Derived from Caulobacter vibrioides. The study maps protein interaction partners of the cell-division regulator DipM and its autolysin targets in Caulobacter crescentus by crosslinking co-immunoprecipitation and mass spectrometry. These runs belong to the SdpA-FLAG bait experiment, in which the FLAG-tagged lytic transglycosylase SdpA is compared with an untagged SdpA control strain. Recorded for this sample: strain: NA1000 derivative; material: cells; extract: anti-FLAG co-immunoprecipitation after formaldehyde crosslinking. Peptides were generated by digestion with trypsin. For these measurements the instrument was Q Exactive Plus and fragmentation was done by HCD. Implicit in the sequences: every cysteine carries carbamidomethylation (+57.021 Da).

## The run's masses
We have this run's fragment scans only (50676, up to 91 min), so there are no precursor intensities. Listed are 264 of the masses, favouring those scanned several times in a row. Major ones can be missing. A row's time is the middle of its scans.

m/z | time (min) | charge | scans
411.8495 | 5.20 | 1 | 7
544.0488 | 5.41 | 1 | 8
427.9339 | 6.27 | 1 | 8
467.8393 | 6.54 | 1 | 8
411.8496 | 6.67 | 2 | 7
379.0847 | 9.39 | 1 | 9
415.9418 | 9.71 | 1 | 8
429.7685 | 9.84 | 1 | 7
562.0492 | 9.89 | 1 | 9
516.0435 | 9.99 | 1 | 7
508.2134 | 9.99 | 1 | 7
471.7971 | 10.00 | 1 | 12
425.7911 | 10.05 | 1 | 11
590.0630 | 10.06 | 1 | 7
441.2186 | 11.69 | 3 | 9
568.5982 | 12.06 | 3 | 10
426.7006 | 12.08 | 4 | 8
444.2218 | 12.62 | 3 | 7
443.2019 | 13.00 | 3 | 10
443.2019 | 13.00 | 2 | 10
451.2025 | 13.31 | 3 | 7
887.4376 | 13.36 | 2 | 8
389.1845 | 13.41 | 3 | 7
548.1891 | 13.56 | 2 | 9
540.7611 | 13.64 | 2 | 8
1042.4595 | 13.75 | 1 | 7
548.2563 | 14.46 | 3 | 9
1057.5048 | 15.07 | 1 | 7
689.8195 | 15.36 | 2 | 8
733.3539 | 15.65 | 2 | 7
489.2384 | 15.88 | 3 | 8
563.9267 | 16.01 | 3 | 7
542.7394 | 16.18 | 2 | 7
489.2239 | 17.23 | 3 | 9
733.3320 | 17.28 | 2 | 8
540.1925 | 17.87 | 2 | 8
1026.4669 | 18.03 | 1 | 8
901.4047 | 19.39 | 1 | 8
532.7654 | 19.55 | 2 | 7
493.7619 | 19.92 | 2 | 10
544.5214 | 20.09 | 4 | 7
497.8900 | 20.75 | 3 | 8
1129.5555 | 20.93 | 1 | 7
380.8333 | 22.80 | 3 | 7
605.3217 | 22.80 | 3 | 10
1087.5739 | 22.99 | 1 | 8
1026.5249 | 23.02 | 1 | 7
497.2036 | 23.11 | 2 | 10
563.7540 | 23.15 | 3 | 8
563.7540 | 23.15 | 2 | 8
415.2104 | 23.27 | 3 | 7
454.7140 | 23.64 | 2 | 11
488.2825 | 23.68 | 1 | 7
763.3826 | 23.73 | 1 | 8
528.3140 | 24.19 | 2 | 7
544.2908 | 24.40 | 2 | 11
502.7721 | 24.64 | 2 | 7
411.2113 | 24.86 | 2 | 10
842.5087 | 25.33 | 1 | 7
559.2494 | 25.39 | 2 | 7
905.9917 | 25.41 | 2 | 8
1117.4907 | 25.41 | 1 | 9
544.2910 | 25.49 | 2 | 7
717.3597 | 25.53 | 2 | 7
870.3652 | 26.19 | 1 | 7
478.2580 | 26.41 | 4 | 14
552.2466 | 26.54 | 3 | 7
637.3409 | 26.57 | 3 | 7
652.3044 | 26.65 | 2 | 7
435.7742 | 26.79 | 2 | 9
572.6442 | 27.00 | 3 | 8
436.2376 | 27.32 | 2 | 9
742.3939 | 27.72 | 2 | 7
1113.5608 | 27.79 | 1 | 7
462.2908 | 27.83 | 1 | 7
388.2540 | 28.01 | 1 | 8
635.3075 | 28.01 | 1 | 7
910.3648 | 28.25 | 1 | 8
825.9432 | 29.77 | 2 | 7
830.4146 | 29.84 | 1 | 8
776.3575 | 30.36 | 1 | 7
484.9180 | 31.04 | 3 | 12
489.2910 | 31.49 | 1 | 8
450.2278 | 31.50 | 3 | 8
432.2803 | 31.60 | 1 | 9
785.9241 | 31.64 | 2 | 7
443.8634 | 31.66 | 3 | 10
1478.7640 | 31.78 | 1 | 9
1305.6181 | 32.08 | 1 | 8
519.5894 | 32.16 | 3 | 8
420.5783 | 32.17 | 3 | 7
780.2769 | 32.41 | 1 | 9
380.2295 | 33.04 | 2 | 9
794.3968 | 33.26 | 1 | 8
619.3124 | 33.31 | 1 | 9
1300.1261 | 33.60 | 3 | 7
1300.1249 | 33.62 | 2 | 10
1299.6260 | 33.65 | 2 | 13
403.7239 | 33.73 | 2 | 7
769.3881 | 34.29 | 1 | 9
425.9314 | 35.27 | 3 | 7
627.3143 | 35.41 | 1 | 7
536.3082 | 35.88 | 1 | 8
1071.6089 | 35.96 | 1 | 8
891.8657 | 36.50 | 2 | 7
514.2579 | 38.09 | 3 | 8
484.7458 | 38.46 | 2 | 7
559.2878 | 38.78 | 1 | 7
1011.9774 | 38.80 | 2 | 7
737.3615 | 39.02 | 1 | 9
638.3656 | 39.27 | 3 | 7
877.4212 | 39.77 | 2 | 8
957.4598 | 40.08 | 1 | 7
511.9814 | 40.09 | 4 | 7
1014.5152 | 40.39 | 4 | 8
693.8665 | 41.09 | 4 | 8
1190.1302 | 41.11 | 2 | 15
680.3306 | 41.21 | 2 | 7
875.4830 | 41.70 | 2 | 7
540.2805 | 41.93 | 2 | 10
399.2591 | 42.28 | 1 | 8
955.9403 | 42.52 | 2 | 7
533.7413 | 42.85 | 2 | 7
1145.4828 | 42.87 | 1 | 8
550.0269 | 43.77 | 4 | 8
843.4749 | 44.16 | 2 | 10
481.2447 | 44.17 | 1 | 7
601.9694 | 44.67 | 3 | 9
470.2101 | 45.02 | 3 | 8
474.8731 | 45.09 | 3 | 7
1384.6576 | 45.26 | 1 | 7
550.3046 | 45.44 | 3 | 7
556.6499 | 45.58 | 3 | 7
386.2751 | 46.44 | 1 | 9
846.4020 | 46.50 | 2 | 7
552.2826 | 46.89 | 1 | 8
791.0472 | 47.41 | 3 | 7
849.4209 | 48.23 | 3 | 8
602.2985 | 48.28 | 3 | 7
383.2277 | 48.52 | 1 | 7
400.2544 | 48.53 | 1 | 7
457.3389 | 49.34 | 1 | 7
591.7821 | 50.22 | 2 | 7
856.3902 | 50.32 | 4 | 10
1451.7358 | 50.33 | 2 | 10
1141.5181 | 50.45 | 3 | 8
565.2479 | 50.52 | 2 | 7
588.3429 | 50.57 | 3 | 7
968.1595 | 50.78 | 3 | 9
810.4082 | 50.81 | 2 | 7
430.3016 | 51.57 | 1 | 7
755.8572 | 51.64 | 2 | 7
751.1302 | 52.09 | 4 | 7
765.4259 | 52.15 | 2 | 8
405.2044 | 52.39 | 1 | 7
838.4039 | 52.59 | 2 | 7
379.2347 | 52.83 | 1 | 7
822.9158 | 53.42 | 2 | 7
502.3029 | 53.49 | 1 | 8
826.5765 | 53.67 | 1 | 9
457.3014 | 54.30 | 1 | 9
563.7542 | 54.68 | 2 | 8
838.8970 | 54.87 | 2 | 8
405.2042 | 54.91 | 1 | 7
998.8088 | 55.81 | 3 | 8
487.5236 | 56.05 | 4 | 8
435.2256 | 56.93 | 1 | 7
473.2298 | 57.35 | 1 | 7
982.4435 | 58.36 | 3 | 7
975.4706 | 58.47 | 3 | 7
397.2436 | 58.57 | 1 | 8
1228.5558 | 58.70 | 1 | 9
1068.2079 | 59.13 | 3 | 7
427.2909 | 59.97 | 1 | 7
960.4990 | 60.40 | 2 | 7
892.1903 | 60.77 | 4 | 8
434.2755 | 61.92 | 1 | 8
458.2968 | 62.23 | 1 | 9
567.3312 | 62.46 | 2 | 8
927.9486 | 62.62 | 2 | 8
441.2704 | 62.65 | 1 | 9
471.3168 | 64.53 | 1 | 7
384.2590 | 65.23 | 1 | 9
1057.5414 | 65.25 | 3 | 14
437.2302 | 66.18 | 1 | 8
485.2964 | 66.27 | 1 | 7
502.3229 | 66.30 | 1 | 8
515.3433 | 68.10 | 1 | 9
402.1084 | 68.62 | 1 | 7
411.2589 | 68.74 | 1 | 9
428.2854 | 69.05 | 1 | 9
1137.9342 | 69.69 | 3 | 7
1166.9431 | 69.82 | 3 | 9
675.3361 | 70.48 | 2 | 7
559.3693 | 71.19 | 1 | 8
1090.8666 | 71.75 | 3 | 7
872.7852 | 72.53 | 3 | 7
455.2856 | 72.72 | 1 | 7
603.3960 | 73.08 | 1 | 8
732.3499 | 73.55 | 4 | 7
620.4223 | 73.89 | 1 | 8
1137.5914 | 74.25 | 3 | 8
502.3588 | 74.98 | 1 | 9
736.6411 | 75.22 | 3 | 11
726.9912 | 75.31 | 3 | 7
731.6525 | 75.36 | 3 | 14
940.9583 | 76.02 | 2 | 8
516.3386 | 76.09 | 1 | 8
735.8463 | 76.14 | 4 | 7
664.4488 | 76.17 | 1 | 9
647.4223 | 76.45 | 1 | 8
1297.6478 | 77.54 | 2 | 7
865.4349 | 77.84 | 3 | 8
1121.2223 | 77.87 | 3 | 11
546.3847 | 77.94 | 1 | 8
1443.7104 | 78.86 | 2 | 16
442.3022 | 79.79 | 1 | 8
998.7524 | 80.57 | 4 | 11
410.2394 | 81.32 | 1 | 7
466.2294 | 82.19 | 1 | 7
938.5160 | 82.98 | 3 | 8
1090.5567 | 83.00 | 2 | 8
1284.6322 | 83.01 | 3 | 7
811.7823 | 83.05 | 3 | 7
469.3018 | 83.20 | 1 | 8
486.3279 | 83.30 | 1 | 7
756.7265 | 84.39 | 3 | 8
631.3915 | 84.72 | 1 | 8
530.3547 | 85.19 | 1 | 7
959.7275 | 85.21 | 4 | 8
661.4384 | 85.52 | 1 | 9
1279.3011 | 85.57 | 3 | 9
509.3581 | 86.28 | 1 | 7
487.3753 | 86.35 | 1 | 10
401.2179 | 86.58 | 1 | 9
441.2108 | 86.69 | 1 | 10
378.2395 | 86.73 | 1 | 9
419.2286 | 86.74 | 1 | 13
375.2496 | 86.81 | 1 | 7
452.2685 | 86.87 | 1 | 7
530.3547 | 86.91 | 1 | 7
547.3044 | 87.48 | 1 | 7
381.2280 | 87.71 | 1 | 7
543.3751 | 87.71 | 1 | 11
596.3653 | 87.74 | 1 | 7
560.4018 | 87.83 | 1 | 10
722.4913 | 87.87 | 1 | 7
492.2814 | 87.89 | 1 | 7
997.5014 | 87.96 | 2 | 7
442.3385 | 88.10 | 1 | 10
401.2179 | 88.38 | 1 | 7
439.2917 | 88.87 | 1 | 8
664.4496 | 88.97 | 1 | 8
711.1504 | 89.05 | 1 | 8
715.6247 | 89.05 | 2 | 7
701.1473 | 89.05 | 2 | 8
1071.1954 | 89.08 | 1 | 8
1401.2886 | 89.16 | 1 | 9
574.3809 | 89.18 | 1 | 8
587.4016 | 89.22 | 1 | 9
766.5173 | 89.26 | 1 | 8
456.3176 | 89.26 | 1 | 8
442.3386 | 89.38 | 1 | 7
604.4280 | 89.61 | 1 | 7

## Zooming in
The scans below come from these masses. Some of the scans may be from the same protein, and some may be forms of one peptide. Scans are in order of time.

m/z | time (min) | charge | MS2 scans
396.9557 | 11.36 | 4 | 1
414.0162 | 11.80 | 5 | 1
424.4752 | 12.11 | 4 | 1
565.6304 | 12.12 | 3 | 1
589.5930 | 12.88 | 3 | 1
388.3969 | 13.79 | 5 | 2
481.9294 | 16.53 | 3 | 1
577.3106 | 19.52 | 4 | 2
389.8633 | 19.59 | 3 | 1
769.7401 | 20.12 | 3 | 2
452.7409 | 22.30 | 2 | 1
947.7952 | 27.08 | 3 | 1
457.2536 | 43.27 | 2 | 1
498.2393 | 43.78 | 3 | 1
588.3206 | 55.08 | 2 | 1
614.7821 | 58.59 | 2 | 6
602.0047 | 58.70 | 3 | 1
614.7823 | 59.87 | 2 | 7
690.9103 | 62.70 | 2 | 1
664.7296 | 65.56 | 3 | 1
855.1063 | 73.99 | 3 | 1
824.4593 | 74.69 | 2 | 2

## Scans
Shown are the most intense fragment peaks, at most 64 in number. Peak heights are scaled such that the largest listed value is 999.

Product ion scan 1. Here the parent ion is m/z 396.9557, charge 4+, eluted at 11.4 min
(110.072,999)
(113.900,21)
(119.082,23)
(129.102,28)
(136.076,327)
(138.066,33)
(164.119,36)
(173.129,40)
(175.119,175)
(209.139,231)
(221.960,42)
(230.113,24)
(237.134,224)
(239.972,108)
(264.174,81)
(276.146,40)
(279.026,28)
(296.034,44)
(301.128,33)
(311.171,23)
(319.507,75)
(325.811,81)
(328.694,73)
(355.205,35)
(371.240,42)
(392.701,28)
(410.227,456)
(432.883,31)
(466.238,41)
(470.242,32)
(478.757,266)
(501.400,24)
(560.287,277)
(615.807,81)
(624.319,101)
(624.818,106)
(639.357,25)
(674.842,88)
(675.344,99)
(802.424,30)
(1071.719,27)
Likeliest peptide: HVTQYHYERPVR
Estimated confidence: almost certain, 99%
From: Transglutaminase-like enzyme (CCNA_01672, A0A0H3C8M8)
Assigned peaks: immonium H at 110.072, immonium Y at 136.076, y1+ at 175.119, a2+ at 209.139, internal TQ at 230.113, b2+ at 237.134, y4++ at 264.174, internal YH at 301.128, y7+++ at 319.507, y5++ at 328.694, y3+ at 371.240, parent-NH3++++ at 392.701, y6++ at 410.227, b4+ at 466.238, y7-NH3++ at 470.242, y7++ at 478.757, y8++ at 560.287, y9-NH3++ at 615.807, y9++ at 624.319, y9++ 13C at 624.818, y5-NH3+ at 639.357, y10++ at 674.842, y10++ 13C at 675.344, y6-NH3+ at 802.424

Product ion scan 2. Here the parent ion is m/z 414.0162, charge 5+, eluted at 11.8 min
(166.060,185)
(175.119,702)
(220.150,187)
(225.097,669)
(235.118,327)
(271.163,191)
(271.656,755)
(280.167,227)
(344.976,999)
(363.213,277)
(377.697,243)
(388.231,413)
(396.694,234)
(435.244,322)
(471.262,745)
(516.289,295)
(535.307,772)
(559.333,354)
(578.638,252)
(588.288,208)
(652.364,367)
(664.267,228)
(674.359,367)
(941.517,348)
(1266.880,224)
Likeliest peptide: VFSHYEPHKGPIDQQRK
Estimated confidence: highly likely, 90%
From: Large ribosomal subunit assembly factor BipA (bipA, A0A0H3C6J8)
Assigned peaks: internal SH at 225.097, internal PH at 235.118, y4-NH3++ at 271.656, y4++ at 280.167, internal PHK at 363.213, y11+++ at 435.244, y8++ at 471.262, y9++ at 535.307, y4+ at 559.333, y11++ at 652.364, y5+ at 674.359, y8+ at 941.517

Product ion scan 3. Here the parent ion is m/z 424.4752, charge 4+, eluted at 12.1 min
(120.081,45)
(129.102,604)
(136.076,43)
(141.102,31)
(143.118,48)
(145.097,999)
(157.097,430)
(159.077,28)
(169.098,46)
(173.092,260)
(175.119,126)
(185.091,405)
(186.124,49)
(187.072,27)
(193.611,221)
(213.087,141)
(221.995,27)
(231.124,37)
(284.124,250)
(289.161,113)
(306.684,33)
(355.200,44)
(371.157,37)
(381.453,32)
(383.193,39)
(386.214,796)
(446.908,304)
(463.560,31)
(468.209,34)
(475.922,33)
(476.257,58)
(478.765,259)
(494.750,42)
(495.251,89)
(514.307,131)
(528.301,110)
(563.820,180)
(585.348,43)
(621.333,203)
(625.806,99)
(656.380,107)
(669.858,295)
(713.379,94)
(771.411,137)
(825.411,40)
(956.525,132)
Likeliest peptide: TAPSPDAVGKDAAKPGGR
Estimated confidence: almost certain, 99%
From: Uncharacterized protein (CCNA_03970, A0A0H3IWJ9)
Assigned peaks: internal VG-CO at 129.102, internal AP-CO at 141.102, a2+ at 145.097, internal VG at 157.097, internal DA-CO at 159.077, internal AP at 169.098, b2+ at 173.092, y1+ at 175.119, internal PS at 185.091, internal GK at 186.124, internal DA at 187.072, y4++ at 193.611, internal PD at 213.087, internal PDA at 284.124, y3+ at 289.161, internal SPDA at 371.157, y16++++ at 381.453, internal PDAV at 383.193, y4+ at 386.214, y14+++ at 446.908, internal PSPDA at 468.209, y15+++ at 475.922, y10++ at 478.765, y5+ at 514.307, y11++ at 528.301, y12++ at 563.820, y6+ at 585.348, y13++ at 621.333, y7+ at 656.380, y14++ at 669.858, y15++ at 713.379, y8+ at 771.411, y10+ at 956.525

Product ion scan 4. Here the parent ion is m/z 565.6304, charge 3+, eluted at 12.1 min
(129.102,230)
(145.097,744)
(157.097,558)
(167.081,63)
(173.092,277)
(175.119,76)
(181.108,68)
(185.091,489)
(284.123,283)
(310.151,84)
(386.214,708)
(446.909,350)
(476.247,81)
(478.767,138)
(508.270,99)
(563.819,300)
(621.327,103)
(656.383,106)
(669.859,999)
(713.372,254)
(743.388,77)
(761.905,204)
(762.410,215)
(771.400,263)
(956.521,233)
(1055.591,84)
Same neutral mass as scan 3, at another charge and at about the same time. Shared peaks include scan 3's y7+, y8+, y10+, y10++, y12++, y13++, y14++ and y15++.
Likeliest peptide: TAPSPDAVGKDAAKPGGR
Estimated confidence: almost certain, 99%
From: Uncharacterized protein (CCNA_03970, A0A0H3IWJ9)
Assigned peaks: internal VG-CO at 129.102, a2+ at 145.097, internal VG at 157.097, internal PS-H2O at 167.081, b2+ at 173.092, y1+ at 175.119, internal PS at 185.091, internal PDA at 284.123, y4+ at 386.214, y10++ at 478.767, y16+++ at 508.270, y12++ at 563.819, y13++ at 621.327, y7+ at 656.383, y14++ at 669.859, y15++ at 713.372, y16++ at 761.905, y16++ 13C at 762.410, y8+ at 771.400, y10+ at 956.521, y11+ at 1055.591

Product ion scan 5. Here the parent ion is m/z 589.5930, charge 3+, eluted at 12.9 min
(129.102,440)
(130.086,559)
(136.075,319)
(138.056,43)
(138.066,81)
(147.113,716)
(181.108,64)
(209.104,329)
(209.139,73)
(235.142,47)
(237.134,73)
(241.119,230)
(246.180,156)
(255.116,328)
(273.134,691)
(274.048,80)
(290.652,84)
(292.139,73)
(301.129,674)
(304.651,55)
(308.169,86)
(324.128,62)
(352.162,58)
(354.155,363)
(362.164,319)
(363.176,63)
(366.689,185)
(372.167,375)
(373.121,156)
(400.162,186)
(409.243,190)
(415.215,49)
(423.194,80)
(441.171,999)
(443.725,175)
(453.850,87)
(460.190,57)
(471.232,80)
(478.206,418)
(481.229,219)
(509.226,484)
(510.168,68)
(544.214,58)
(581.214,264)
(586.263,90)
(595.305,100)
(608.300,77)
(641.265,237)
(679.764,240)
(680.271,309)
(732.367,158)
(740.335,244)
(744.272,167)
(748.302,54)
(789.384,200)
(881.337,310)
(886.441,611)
Likeliest peptide: unidentified

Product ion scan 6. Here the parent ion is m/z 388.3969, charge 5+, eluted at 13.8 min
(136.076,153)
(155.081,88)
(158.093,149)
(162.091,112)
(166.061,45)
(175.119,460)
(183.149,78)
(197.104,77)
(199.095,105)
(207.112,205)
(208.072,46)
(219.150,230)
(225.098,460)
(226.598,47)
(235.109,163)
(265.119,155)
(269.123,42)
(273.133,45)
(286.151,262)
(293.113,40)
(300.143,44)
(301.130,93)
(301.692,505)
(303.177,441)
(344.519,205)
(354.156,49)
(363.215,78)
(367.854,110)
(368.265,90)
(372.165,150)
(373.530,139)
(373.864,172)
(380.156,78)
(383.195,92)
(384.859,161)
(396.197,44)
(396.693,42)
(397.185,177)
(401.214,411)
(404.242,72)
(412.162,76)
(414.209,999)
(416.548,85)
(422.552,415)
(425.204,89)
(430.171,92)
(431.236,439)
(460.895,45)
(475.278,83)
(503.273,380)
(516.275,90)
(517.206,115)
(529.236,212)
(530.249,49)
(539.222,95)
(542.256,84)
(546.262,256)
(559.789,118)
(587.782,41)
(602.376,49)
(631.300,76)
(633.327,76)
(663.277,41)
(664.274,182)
Likeliest peptide: VFSHYEPHKGPIDQQR
Estimated confidence: highly likely, 90%
From: Large ribosomal subunit assembly factor BipA (bipA, A0A0H3C6J8)
Assigned peaks: immonium Y at 136.076, y1-NH3+ at 158.093, y1+ at 175.119, a2+ at 219.150, y4-NH3++ at 265.119, y2-NH3+ at 286.151, y2+ at 303.177, internal FSH-H2O at 354.156, internal PHK at 363.215, internal FSH at 372.165, internal GPID at 383.195, internal HYE-H2O at 412.162, y3-NH3+ at 414.209, internal HYE at 430.171, y3+ at 431.236, internal SHYE at 517.206, y4-NH3+ at 529.236, y4+ at 546.262, b11-H2O++ at 631.300

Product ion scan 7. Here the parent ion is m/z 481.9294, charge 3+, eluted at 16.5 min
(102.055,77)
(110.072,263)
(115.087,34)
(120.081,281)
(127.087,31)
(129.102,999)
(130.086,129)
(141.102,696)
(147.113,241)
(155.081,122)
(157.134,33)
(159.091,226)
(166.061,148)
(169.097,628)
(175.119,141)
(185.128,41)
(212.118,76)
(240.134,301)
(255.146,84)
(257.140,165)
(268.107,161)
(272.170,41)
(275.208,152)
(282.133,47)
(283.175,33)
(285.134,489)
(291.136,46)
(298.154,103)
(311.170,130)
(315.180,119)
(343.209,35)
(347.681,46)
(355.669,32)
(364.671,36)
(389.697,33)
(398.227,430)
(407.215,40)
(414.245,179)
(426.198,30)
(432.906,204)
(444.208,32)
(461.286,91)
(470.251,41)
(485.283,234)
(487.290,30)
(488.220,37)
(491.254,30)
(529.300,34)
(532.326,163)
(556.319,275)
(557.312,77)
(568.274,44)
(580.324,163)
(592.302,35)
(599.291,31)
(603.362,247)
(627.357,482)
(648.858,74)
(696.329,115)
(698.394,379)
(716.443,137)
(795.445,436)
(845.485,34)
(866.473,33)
Likeliest peptide: FHGEKELAAWKK
Estimated confidence: almost certain, 99%
From: Old yellow enzyme (OYE)-family NADH:flavin oxidoreductase (CCNA_02213, A0A0H3C8H7)
Assigned peaks: immonium E at 102.055, immonium H at 110.072, immonium F at 120.081, y1-H2O+ at 129.102, y1-NH3+ at 130.086, y1+ at 147.113, immonium W at 159.091, a2+ at 257.140, y2+ at 275.208, b2+ at 285.134, b6-H2O++ at 355.669, b6++ at 364.671, y7-H2O++ at 414.245, y11+++ at 432.906, internal GEKE at 444.208, y3+ at 461.286, y8++ at 487.290, y4+ at 532.326, y10++ at 580.324, b5+ at 599.291, y5+ at 603.362, y11++ at 648.858, y6+ at 716.443, y7+ at 845.485

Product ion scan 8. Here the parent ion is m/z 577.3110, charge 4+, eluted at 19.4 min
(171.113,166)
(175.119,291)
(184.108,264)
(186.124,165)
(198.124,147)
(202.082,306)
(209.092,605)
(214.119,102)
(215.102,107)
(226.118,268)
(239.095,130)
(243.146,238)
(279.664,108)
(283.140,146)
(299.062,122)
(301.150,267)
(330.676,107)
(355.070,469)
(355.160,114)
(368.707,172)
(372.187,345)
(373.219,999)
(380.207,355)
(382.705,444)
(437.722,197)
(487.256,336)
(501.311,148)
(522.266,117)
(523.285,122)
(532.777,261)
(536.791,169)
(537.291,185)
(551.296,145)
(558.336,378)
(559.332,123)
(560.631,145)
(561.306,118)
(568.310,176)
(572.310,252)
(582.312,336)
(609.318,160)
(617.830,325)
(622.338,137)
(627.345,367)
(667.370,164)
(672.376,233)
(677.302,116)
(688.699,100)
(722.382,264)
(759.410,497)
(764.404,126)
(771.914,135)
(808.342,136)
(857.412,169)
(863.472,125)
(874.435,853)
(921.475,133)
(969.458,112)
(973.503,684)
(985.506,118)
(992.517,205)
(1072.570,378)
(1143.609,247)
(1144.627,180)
Likeliest peptide: NKEAALHVSNVAVVDSNGKPTR
Estimated confidence: almost certain, 99%
From: Large ribosomal subunit protein uL24 (rplX, B8H4E5)
Assigned peaks: internal VA at 171.113, y1+ at 175.119, internal GK at 186.124, internal SN at 202.082, internal NV at 214.119, internal VD at 215.102, b2-NH3+ at 226.118, b2+ at 243.146, internal VSN-H2O at 283.140, internal VSN at 301.150, b3-NH3+ at 355.160, b3+ at 372.187, y3+ at 373.219, y7++ at 380.207, b7++ at 382.705, y8++ at 437.722, y9++ at 487.256, y4+ at 501.311, b10++ at 532.777, y10++ at 536.791, y10++ 13C at 537.291, y5+ at 558.336, y16+++ at 560.631, y11++ at 572.310, b11++ at 582.312, b12-NH3++ at 609.318, b12++ at 617.830, b6+ at 627.345, b13++ at 667.370, y6+ at 672.376, y20+++ at 688.699, y14++ at 722.382, y7+ at 759.410, b7+ at 764.404, y15++ at 771.914, y8-NH3+ at 857.412, b8+ at 863.472, y8+ at 874.435, y9+ at 973.503, y10+ at 1072.570, y11+ at 1143.609

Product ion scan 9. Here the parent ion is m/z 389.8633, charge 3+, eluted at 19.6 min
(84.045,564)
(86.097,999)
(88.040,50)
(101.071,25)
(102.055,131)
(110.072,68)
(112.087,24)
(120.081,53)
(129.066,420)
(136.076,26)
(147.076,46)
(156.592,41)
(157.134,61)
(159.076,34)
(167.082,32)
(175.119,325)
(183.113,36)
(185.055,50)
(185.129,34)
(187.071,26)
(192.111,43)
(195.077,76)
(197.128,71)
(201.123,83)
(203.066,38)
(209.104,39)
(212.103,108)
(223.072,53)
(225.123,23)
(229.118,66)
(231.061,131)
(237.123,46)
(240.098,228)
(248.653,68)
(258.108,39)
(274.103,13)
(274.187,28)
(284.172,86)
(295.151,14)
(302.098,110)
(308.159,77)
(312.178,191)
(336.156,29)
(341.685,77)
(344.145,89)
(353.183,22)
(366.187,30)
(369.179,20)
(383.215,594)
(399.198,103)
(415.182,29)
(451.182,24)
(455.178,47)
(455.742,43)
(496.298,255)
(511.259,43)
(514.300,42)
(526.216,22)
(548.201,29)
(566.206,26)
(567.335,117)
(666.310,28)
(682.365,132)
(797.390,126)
Likeliest peptide: EQLDDALAHR
Estimated confidence: almost certain, 99%
From: LptE superfamily protein (CCNA_03866, A0A0H3CG81)
Assigned peaks: immonium E-H2O at 84.045, immonium L/I at 86.097, immonium D at 88.040, immonium Q at 101.071, a1+ at 102.055, immonium H at 110.072, immonium R-NH3 at 112.087, y2++ at 156.592, internal AL-CO at 157.134, internal DA-CO at 159.076, y1+ at 175.119, internal AL at 185.129, internal DA at 187.071, y3++ at 192.111, internal LD-CO at 201.123, internal DD-CO at 203.066, internal AH at 209.104, internal LD at 229.118, internal DD at 231.061, b2-H2O+ at 240.098, y4++ at 248.653, b2+ at 258.108, y5++ at 284.172, y2-NH3+ at 295.151, internal DDA at 302.098, y2+ at 312.178, y6++ at 341.685, internal LDD at 344.145, b3-H2O+ at 353.183, y3-NH3+ at 366.187, y3+ at 383.215, y7++ at 399.198, internal LDDA at 415.182, y8++ at 455.742, y4+ at 496.298, y9-NH3++ at 511.259, y5+ at 567.335, y6+ at 682.365, y7+ at 797.390

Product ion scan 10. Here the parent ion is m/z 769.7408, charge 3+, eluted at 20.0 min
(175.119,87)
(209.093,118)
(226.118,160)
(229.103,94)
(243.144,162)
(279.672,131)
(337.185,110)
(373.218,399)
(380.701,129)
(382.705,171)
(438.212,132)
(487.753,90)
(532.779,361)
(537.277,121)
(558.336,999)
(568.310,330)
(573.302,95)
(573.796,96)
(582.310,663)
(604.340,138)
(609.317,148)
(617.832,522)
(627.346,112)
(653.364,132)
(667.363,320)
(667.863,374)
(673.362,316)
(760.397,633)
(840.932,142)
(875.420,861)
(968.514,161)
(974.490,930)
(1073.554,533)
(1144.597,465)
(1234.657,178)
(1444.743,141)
Relative to scan 8, this peptide measures about 0.99 Da heavier. Shared peaks include scan 8's b7++, b10++, b11++, b12++, b13++, y1+, y3+ and y5+. Moved by the same mass, divided by the ion's charge: scan 8's y6+ to 673.362, y7+ to 760.397, y7++ to 380.701, y8+ to 875.420, y8++ to 438.212.
Likeliest peptide: NKEAALHVSNVAVVDSN(deam)GKPTR
Estimated confidence: almost certain, 99%
From: Large ribosomal subunit protein uL24 (rplX, B8H4E5)
Assigned peaks: y1+ at 175.119, b2-NH3+ at 226.118, b2+ at 243.144, y5++ at 279.672, y6++ at 337.185, y3+ at 373.218, y7++ at 380.701, b7++ at 382.705, y8++ at 438.212, y9++ at 487.753, b10++ at 532.779, y10++ at 537.277, y5+ at 558.336, b11-H2O++ at 573.302, b11-NH3++ at 573.796, b11++ at 582.310, b12-NH3++ at 609.317, b12++ at 617.832, b6+ at 627.346, b13++ at 667.363, b13++ 13C at 667.863, y6+ at 673.362, y7+ at 760.397, y16++ at 840.932, y8+ at 875.420, y19++ at 968.514, y9+ at 974.490, y10+ at 1073.554, y11+ at 1144.597, b12+ at 1234.657, y14+ at 1444.743

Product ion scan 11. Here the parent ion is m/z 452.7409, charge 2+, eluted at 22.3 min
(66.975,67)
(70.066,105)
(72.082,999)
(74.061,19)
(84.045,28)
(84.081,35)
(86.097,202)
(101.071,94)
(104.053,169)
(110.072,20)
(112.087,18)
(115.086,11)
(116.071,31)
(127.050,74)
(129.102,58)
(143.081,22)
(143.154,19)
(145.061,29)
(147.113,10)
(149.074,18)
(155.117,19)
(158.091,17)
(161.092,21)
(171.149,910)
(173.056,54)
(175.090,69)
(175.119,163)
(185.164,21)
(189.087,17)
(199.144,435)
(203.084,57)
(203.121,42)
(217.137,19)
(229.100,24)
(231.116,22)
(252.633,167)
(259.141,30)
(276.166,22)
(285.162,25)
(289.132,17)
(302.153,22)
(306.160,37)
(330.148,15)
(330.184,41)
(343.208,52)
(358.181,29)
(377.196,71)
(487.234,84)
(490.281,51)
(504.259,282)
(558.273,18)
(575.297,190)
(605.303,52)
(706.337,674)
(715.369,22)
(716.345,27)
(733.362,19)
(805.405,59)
Likeliest peptide: VVMAPMTR
Estimated confidence: almost certain, 99%
From: Old yellow enzyme (OYE)-family NADH:flavin oxidoreductase (CCNA_02213, A0A0H3C8H7)
Assigned peaks: immonium P at 70.066, immonium V at 72.082, immonium T at 74.061, immonium M at 104.053, immonium R-NH3 at 112.087, y1-NH3+ at 158.091, a2+ at 171.149, internal MA-CO at 175.090, y1+ at 175.119, b2+ at 199.144, internal MA at 203.084, internal VM-CO at 203.121, internal PM at 229.100, internal VM at 231.116, y4++ at 252.633, y2-NH3+ at 259.141, y2+ at 276.166, internal VMA at 302.153, internal PMT at 330.148, b3+ at 330.184, y4-NH3+ at 487.234, y4+ at 504.259, y5-NH3+ at 558.273, y5+ at 575.297, y6+ at 706.337, y7+ at 805.405

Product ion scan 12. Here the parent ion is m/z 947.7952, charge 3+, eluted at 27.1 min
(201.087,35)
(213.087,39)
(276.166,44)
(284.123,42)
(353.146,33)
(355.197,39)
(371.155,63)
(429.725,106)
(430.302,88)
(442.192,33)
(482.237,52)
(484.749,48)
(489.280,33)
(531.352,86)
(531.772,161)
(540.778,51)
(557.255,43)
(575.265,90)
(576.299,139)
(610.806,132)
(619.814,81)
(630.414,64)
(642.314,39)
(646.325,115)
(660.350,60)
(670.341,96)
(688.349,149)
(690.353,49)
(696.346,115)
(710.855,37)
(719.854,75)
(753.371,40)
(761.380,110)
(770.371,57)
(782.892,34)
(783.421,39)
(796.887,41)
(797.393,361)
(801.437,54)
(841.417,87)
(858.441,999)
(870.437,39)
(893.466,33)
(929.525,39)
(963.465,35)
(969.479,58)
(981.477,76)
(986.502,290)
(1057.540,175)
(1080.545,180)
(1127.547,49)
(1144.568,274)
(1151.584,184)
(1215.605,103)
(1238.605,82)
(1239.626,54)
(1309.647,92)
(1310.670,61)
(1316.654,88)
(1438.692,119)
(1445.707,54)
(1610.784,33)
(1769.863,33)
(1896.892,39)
Likeliest peptide: no reliable match

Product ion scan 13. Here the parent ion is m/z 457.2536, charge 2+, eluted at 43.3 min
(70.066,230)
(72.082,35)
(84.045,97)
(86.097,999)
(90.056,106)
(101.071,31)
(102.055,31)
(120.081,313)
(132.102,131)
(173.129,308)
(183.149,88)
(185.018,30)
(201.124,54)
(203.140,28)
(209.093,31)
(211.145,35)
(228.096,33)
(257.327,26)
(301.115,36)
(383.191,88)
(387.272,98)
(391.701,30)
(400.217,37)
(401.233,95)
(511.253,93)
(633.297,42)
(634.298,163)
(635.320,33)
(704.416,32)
Likeliest peptide: SLPIGDQLA
Estimated confidence: highly likely, 90%
From: Membrane-bound aldehyde dehydrogenase, large subunit (CCNA_02352, A0A0H3CA84)
Assigned peaks: immonium P at 70.066, immonium Q-NH3 at 84.045, immonium L/I at 86.097, y1+ at 90.056, immonium Q at 101.071, a2+ at 173.129, internal LP-CO at 183.149, b2+ at 201.124, y2+ at 203.140, internal LP at 211.145, internal GDQ at 301.115, internal PIGD at 383.191, internal PIGDQ at 511.253

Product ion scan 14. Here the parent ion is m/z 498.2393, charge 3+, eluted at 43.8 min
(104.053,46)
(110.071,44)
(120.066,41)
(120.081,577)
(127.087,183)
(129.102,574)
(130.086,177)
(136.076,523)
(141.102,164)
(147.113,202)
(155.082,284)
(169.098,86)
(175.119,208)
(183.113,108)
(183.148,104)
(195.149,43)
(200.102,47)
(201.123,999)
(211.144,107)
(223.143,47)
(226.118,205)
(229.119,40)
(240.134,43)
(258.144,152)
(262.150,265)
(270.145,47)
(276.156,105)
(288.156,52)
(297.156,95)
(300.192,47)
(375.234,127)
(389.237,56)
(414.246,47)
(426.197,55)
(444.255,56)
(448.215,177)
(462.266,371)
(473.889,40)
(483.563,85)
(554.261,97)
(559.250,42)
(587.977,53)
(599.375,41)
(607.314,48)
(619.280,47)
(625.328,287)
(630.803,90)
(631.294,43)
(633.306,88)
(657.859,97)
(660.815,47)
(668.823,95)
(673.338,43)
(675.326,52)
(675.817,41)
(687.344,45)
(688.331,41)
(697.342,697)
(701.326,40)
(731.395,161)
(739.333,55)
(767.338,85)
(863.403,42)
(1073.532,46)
Likeliest peptide: no confident match

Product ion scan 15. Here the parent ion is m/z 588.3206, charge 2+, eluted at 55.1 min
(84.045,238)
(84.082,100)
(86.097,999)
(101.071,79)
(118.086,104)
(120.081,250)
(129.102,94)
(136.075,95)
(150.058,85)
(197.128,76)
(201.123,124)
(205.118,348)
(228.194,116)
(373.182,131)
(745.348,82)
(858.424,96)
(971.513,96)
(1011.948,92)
Likeliest peptide: KDEPFQILSV
Estimated confidence: more likely than not, 75%
From: Large ribosomal subunit assembly factor BipA (bipA, A0A0H3C6J8), if the peptide is right
Assigned peaks: immonium E-H2O at 84.045, immonium K-NH3 at 84.082, immonium L/I at 86.097, immonium Q at 101.071, y1+ at 118.086, immonium F at 120.081, internal LS at 201.123, y2+ at 205.118, b6++ at 373.182, b6+ at 745.348, b7+ at 858.424, b8+ at 971.513

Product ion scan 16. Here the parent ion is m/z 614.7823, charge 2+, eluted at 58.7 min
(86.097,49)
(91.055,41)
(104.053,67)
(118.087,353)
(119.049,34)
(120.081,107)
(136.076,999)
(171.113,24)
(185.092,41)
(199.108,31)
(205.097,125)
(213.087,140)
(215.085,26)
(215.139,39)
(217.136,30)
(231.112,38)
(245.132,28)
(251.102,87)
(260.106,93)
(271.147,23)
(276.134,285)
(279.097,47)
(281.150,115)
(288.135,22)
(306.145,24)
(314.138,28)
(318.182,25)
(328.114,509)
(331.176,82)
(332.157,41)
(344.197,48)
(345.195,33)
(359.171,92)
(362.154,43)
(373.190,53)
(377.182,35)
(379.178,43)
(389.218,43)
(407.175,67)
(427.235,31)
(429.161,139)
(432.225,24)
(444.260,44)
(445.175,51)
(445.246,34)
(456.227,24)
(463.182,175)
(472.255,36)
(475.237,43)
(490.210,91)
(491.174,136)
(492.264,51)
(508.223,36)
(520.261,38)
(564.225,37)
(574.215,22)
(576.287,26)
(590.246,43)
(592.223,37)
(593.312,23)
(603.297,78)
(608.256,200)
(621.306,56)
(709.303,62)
Likeliest peptide: no reliable match

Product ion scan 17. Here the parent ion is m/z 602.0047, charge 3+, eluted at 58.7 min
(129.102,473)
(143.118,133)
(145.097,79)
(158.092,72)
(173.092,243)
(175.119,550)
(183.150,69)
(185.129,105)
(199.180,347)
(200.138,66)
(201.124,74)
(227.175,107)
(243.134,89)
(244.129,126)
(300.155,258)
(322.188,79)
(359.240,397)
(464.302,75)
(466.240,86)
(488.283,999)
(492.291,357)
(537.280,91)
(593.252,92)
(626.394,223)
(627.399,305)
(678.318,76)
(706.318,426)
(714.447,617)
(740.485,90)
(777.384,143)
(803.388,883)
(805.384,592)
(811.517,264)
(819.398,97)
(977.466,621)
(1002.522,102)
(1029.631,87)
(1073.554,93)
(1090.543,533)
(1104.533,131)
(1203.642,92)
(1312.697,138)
Likeliest peptide: GLIAHPDDTGLLLELAR
Estimated confidence: almost certain, 99%
From: Flp pilus assembly protein TadD (CCNA_03033, A0A0H3CAK5)
Assigned peaks: a2+ at 143.118, y1-NH3+ at 158.092, y1+ at 175.119, internal IA at 185.129, internal LI-CO at 199.180, internal LI at 227.175, internal LE at 243.134, internal IAH at 322.188, y3+ at 359.240, y4+ at 488.283, b5+ at 492.291, y6+ at 714.447, b8+ at 819.398, b10+ at 977.466, b11+ at 1090.543, b12+ at 1203.642, y12+ at 1312.697

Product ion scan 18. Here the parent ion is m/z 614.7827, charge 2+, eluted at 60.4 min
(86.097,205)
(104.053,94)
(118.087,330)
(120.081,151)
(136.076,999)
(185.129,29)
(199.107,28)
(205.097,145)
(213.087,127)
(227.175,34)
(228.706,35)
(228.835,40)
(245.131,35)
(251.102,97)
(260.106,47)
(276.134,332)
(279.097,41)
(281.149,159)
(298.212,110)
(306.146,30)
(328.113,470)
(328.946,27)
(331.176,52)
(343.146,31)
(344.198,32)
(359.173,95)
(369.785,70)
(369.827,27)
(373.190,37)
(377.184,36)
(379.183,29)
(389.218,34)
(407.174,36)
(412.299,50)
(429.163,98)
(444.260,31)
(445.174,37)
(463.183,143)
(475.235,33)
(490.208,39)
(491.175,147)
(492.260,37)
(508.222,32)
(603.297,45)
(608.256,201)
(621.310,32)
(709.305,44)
Likeliest peptide: no reliable match

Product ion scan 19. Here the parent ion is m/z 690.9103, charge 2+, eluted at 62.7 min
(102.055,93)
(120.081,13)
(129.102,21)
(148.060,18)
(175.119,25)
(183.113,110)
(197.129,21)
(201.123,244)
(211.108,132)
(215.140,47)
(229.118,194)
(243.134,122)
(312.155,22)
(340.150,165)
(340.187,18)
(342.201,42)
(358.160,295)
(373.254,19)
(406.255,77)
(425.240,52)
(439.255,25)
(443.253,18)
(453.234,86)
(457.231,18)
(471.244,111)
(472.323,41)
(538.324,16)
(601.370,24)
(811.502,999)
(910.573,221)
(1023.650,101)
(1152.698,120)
Likeliest peptide: EVEIVPLEVVVR
Estimated confidence: almost certain, 99%
From: Phosphoribosylaminoimidazole-succinocarboxamide synthase 1 (purC1, Q9A5F9)
Assigned peaks: a1+ at 102.055, y1+ at 175.119, internal VP at 197.129, a2+ at 201.123, b2-H2O+ at 211.108, internal EI-CO at 215.140, b2+ at 229.118, internal EI at 243.134, b3-H2O+ at 340.150, internal PLE at 340.187, internal VEI at 342.201, b3+ at 358.160, y3+ at 373.254, y7++ at 406.255, internal EIVP at 439.255, b4-H2O+ at 453.234, b4+ at 471.244, y4+ at 472.323, internal PLEVV at 538.324, y5+ at 601.370, y7+ at 811.502, y8+ at 910.573, y9+ at 1023.650, y10+ at 1152.698

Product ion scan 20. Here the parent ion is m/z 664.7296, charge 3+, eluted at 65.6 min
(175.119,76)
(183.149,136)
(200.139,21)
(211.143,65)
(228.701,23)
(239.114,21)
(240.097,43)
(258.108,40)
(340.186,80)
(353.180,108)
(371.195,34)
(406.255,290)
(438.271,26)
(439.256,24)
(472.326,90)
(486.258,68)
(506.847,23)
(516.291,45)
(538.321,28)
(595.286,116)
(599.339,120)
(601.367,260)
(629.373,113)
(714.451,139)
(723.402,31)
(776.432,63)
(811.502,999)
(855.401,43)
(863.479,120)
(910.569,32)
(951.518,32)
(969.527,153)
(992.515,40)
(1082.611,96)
Relative to scan 19, this peptide measures about 611.36 Da heavier. Shared peaks include scan 19's y1+, y4+, y5+, y7+, y7++ and y8+. Shifted by that mass: that scan's b3+ to 969.527 (b8+ here), b4+ to 1082.611 (b9+ here).
Likeliest peptide: EQLIKEVEIVPLEVVVR
Estimated confidence: almost certain, 99%
From: Phosphoribosylaminoimidazole-succinocarboxamide synthase 1 (purC1, Q9A5F9)
Assigned peaks: y1+ at 175.119, internal PL-CO at 183.149, internal PL at 211.143, b2-H2O+ at 240.097, b2+ at 258.108, internal PLE at 340.186, b3-H2O+ at 353.180, b3+ at 371.195, y7++ at 406.255, internal EIVP at 439.256, y4+ at 472.326, internal KEVE at 486.258, internal PLEVV at 538.321, y5+ at 601.367, y6+ at 714.451, b6-H2O+ at 723.402, y7+ at 811.502, y8+ at 910.569, b8-H2O+ at 951.518, b8+ at 969.527, b9+ at 1082.611
Likely co-fragmented peptide: THNLEPYFESFINNLR (3+, m/z 665.33): b2+ at 239.114, y4+ at 516.291, b5+ at 595.286, y5+ at 629.373, b7+ at 855.401, y7+ at 863.479, y8+ at 992.515

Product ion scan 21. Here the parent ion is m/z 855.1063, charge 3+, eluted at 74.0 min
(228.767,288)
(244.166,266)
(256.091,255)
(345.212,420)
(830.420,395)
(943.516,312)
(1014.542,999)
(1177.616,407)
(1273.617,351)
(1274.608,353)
Likeliest peptide: RMTLEQAIAYIEDDELVEVTPK
Estimated confidence: highly likely, 90%
From: Large ribosomal subunit assembly factor BipA (bipA, A0A0H3C6J8)
Assigned peaks: y2+ at 244.166, y3+ at 345.212, b7+ at 830.420, b9+ at 1014.542, b10+ at 1177.616, y11+ at 1273.617

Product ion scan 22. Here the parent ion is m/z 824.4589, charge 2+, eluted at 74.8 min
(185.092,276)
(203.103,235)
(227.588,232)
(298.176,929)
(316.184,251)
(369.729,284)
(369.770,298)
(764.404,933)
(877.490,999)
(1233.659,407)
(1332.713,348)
Likeliest peptide: TTLVDQLLAQSGVFR
Estimated confidence: highly likely, 90%
From: Large ribosomal subunit assembly factor BipA (bipA, A0A0H3C6J8)
Assigned peaks: b2-H2O+ at 185.092, b2+ at 203.103, b3-H2O+ at 298.176, b3+ at 316.184, y7+ at 764.404, y8+ at 877.490, y11+ at 1233.659, y12+ at 1332.713

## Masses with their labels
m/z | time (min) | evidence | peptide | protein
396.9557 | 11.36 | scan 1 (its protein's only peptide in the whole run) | HVTQYHYERPVR | Transglutaminase-like enzyme (A0A0H3C8M8) (rests on one peptide)
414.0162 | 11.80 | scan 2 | VFSHYEPHKGPIDQQRK | bipA
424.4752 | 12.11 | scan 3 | TAPSPDAVGKDAAKPGGR | Uncharacterized protein (A0A0H3IWJ9)
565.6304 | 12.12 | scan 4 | TAPSPDAVGKDAAKPGGR | Uncharacterized protein (A0A0H3IWJ9)
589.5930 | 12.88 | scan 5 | unknown | -
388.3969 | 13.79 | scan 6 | VFSHYEPHKGPIDQQR | bipA
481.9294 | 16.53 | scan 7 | FHGEKELAAWKK | Old yellow enzyme (OYE)-family NADH:flavin oxidoreductase (A0A0H3C8H7)
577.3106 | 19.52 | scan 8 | NKEAALHVSNVAVVDSNGKPTR | rplX
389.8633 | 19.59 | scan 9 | EQLDDALAHR | LptE superfamily protein (A0A0H3CG81)
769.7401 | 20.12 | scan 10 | NKEAALHVSNVAVVDSN(deam)GKPTR | rplX
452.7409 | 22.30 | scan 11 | VVMAPMTR | Old yellow enzyme (OYE)-family NADH:flavin oxidoreductase (A0A0H3C8H7)
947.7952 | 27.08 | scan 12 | unknown | -
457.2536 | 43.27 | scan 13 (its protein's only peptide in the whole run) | SLPIGDQLA | Membrane-bound aldehyde dehydrogenase, large subunit (A0A0H3CA84) (rests on one peptide)
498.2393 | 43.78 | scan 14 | unknown | -
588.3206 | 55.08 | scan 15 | KDEPFQILSV (uncertain) | bipA, if the peptide is right
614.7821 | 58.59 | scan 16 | unknown | -
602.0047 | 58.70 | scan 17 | GLIAHPDDTGLLLELAR | Flp pilus assembly protein TadD (A0A0H3CAK5)
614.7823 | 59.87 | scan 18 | unknown | -
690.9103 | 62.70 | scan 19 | EVEIVPLEVVVR | purC1
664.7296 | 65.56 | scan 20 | EQLIKEVEIVPLEVVVR | purC1
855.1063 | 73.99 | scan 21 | RMTLEQAIAYIEDDELVEVTPK | bipA
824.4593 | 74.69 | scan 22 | TTLVDQLLAQSGVFR | bipA

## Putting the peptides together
- Scans 2, 6, 21 and 22: 4 peptides of Large ribosomal subunit assembly factor BipA (bipA, A0A0H3C6J8). These scans cover residues 17-31, 475-491 and 568-589 of its 610 residues. Scan 15 may belong here too.
- Scans 7 and 11: 2 peptides of Old yellow enzyme (OYE)-family NADH:flavin oxidoreductase (CCNA_02213, A0A0H3C8H7). These scans cover residues 21-28 and 76-87 of its 363 residues.
- Scans 19 and 20: 2 peptides of Phosphoribosylaminoimidazole-succinocarboxamide synthase 1 (purC1, Q9A5F9). These scans cover residues 79-95 of its 252 residues.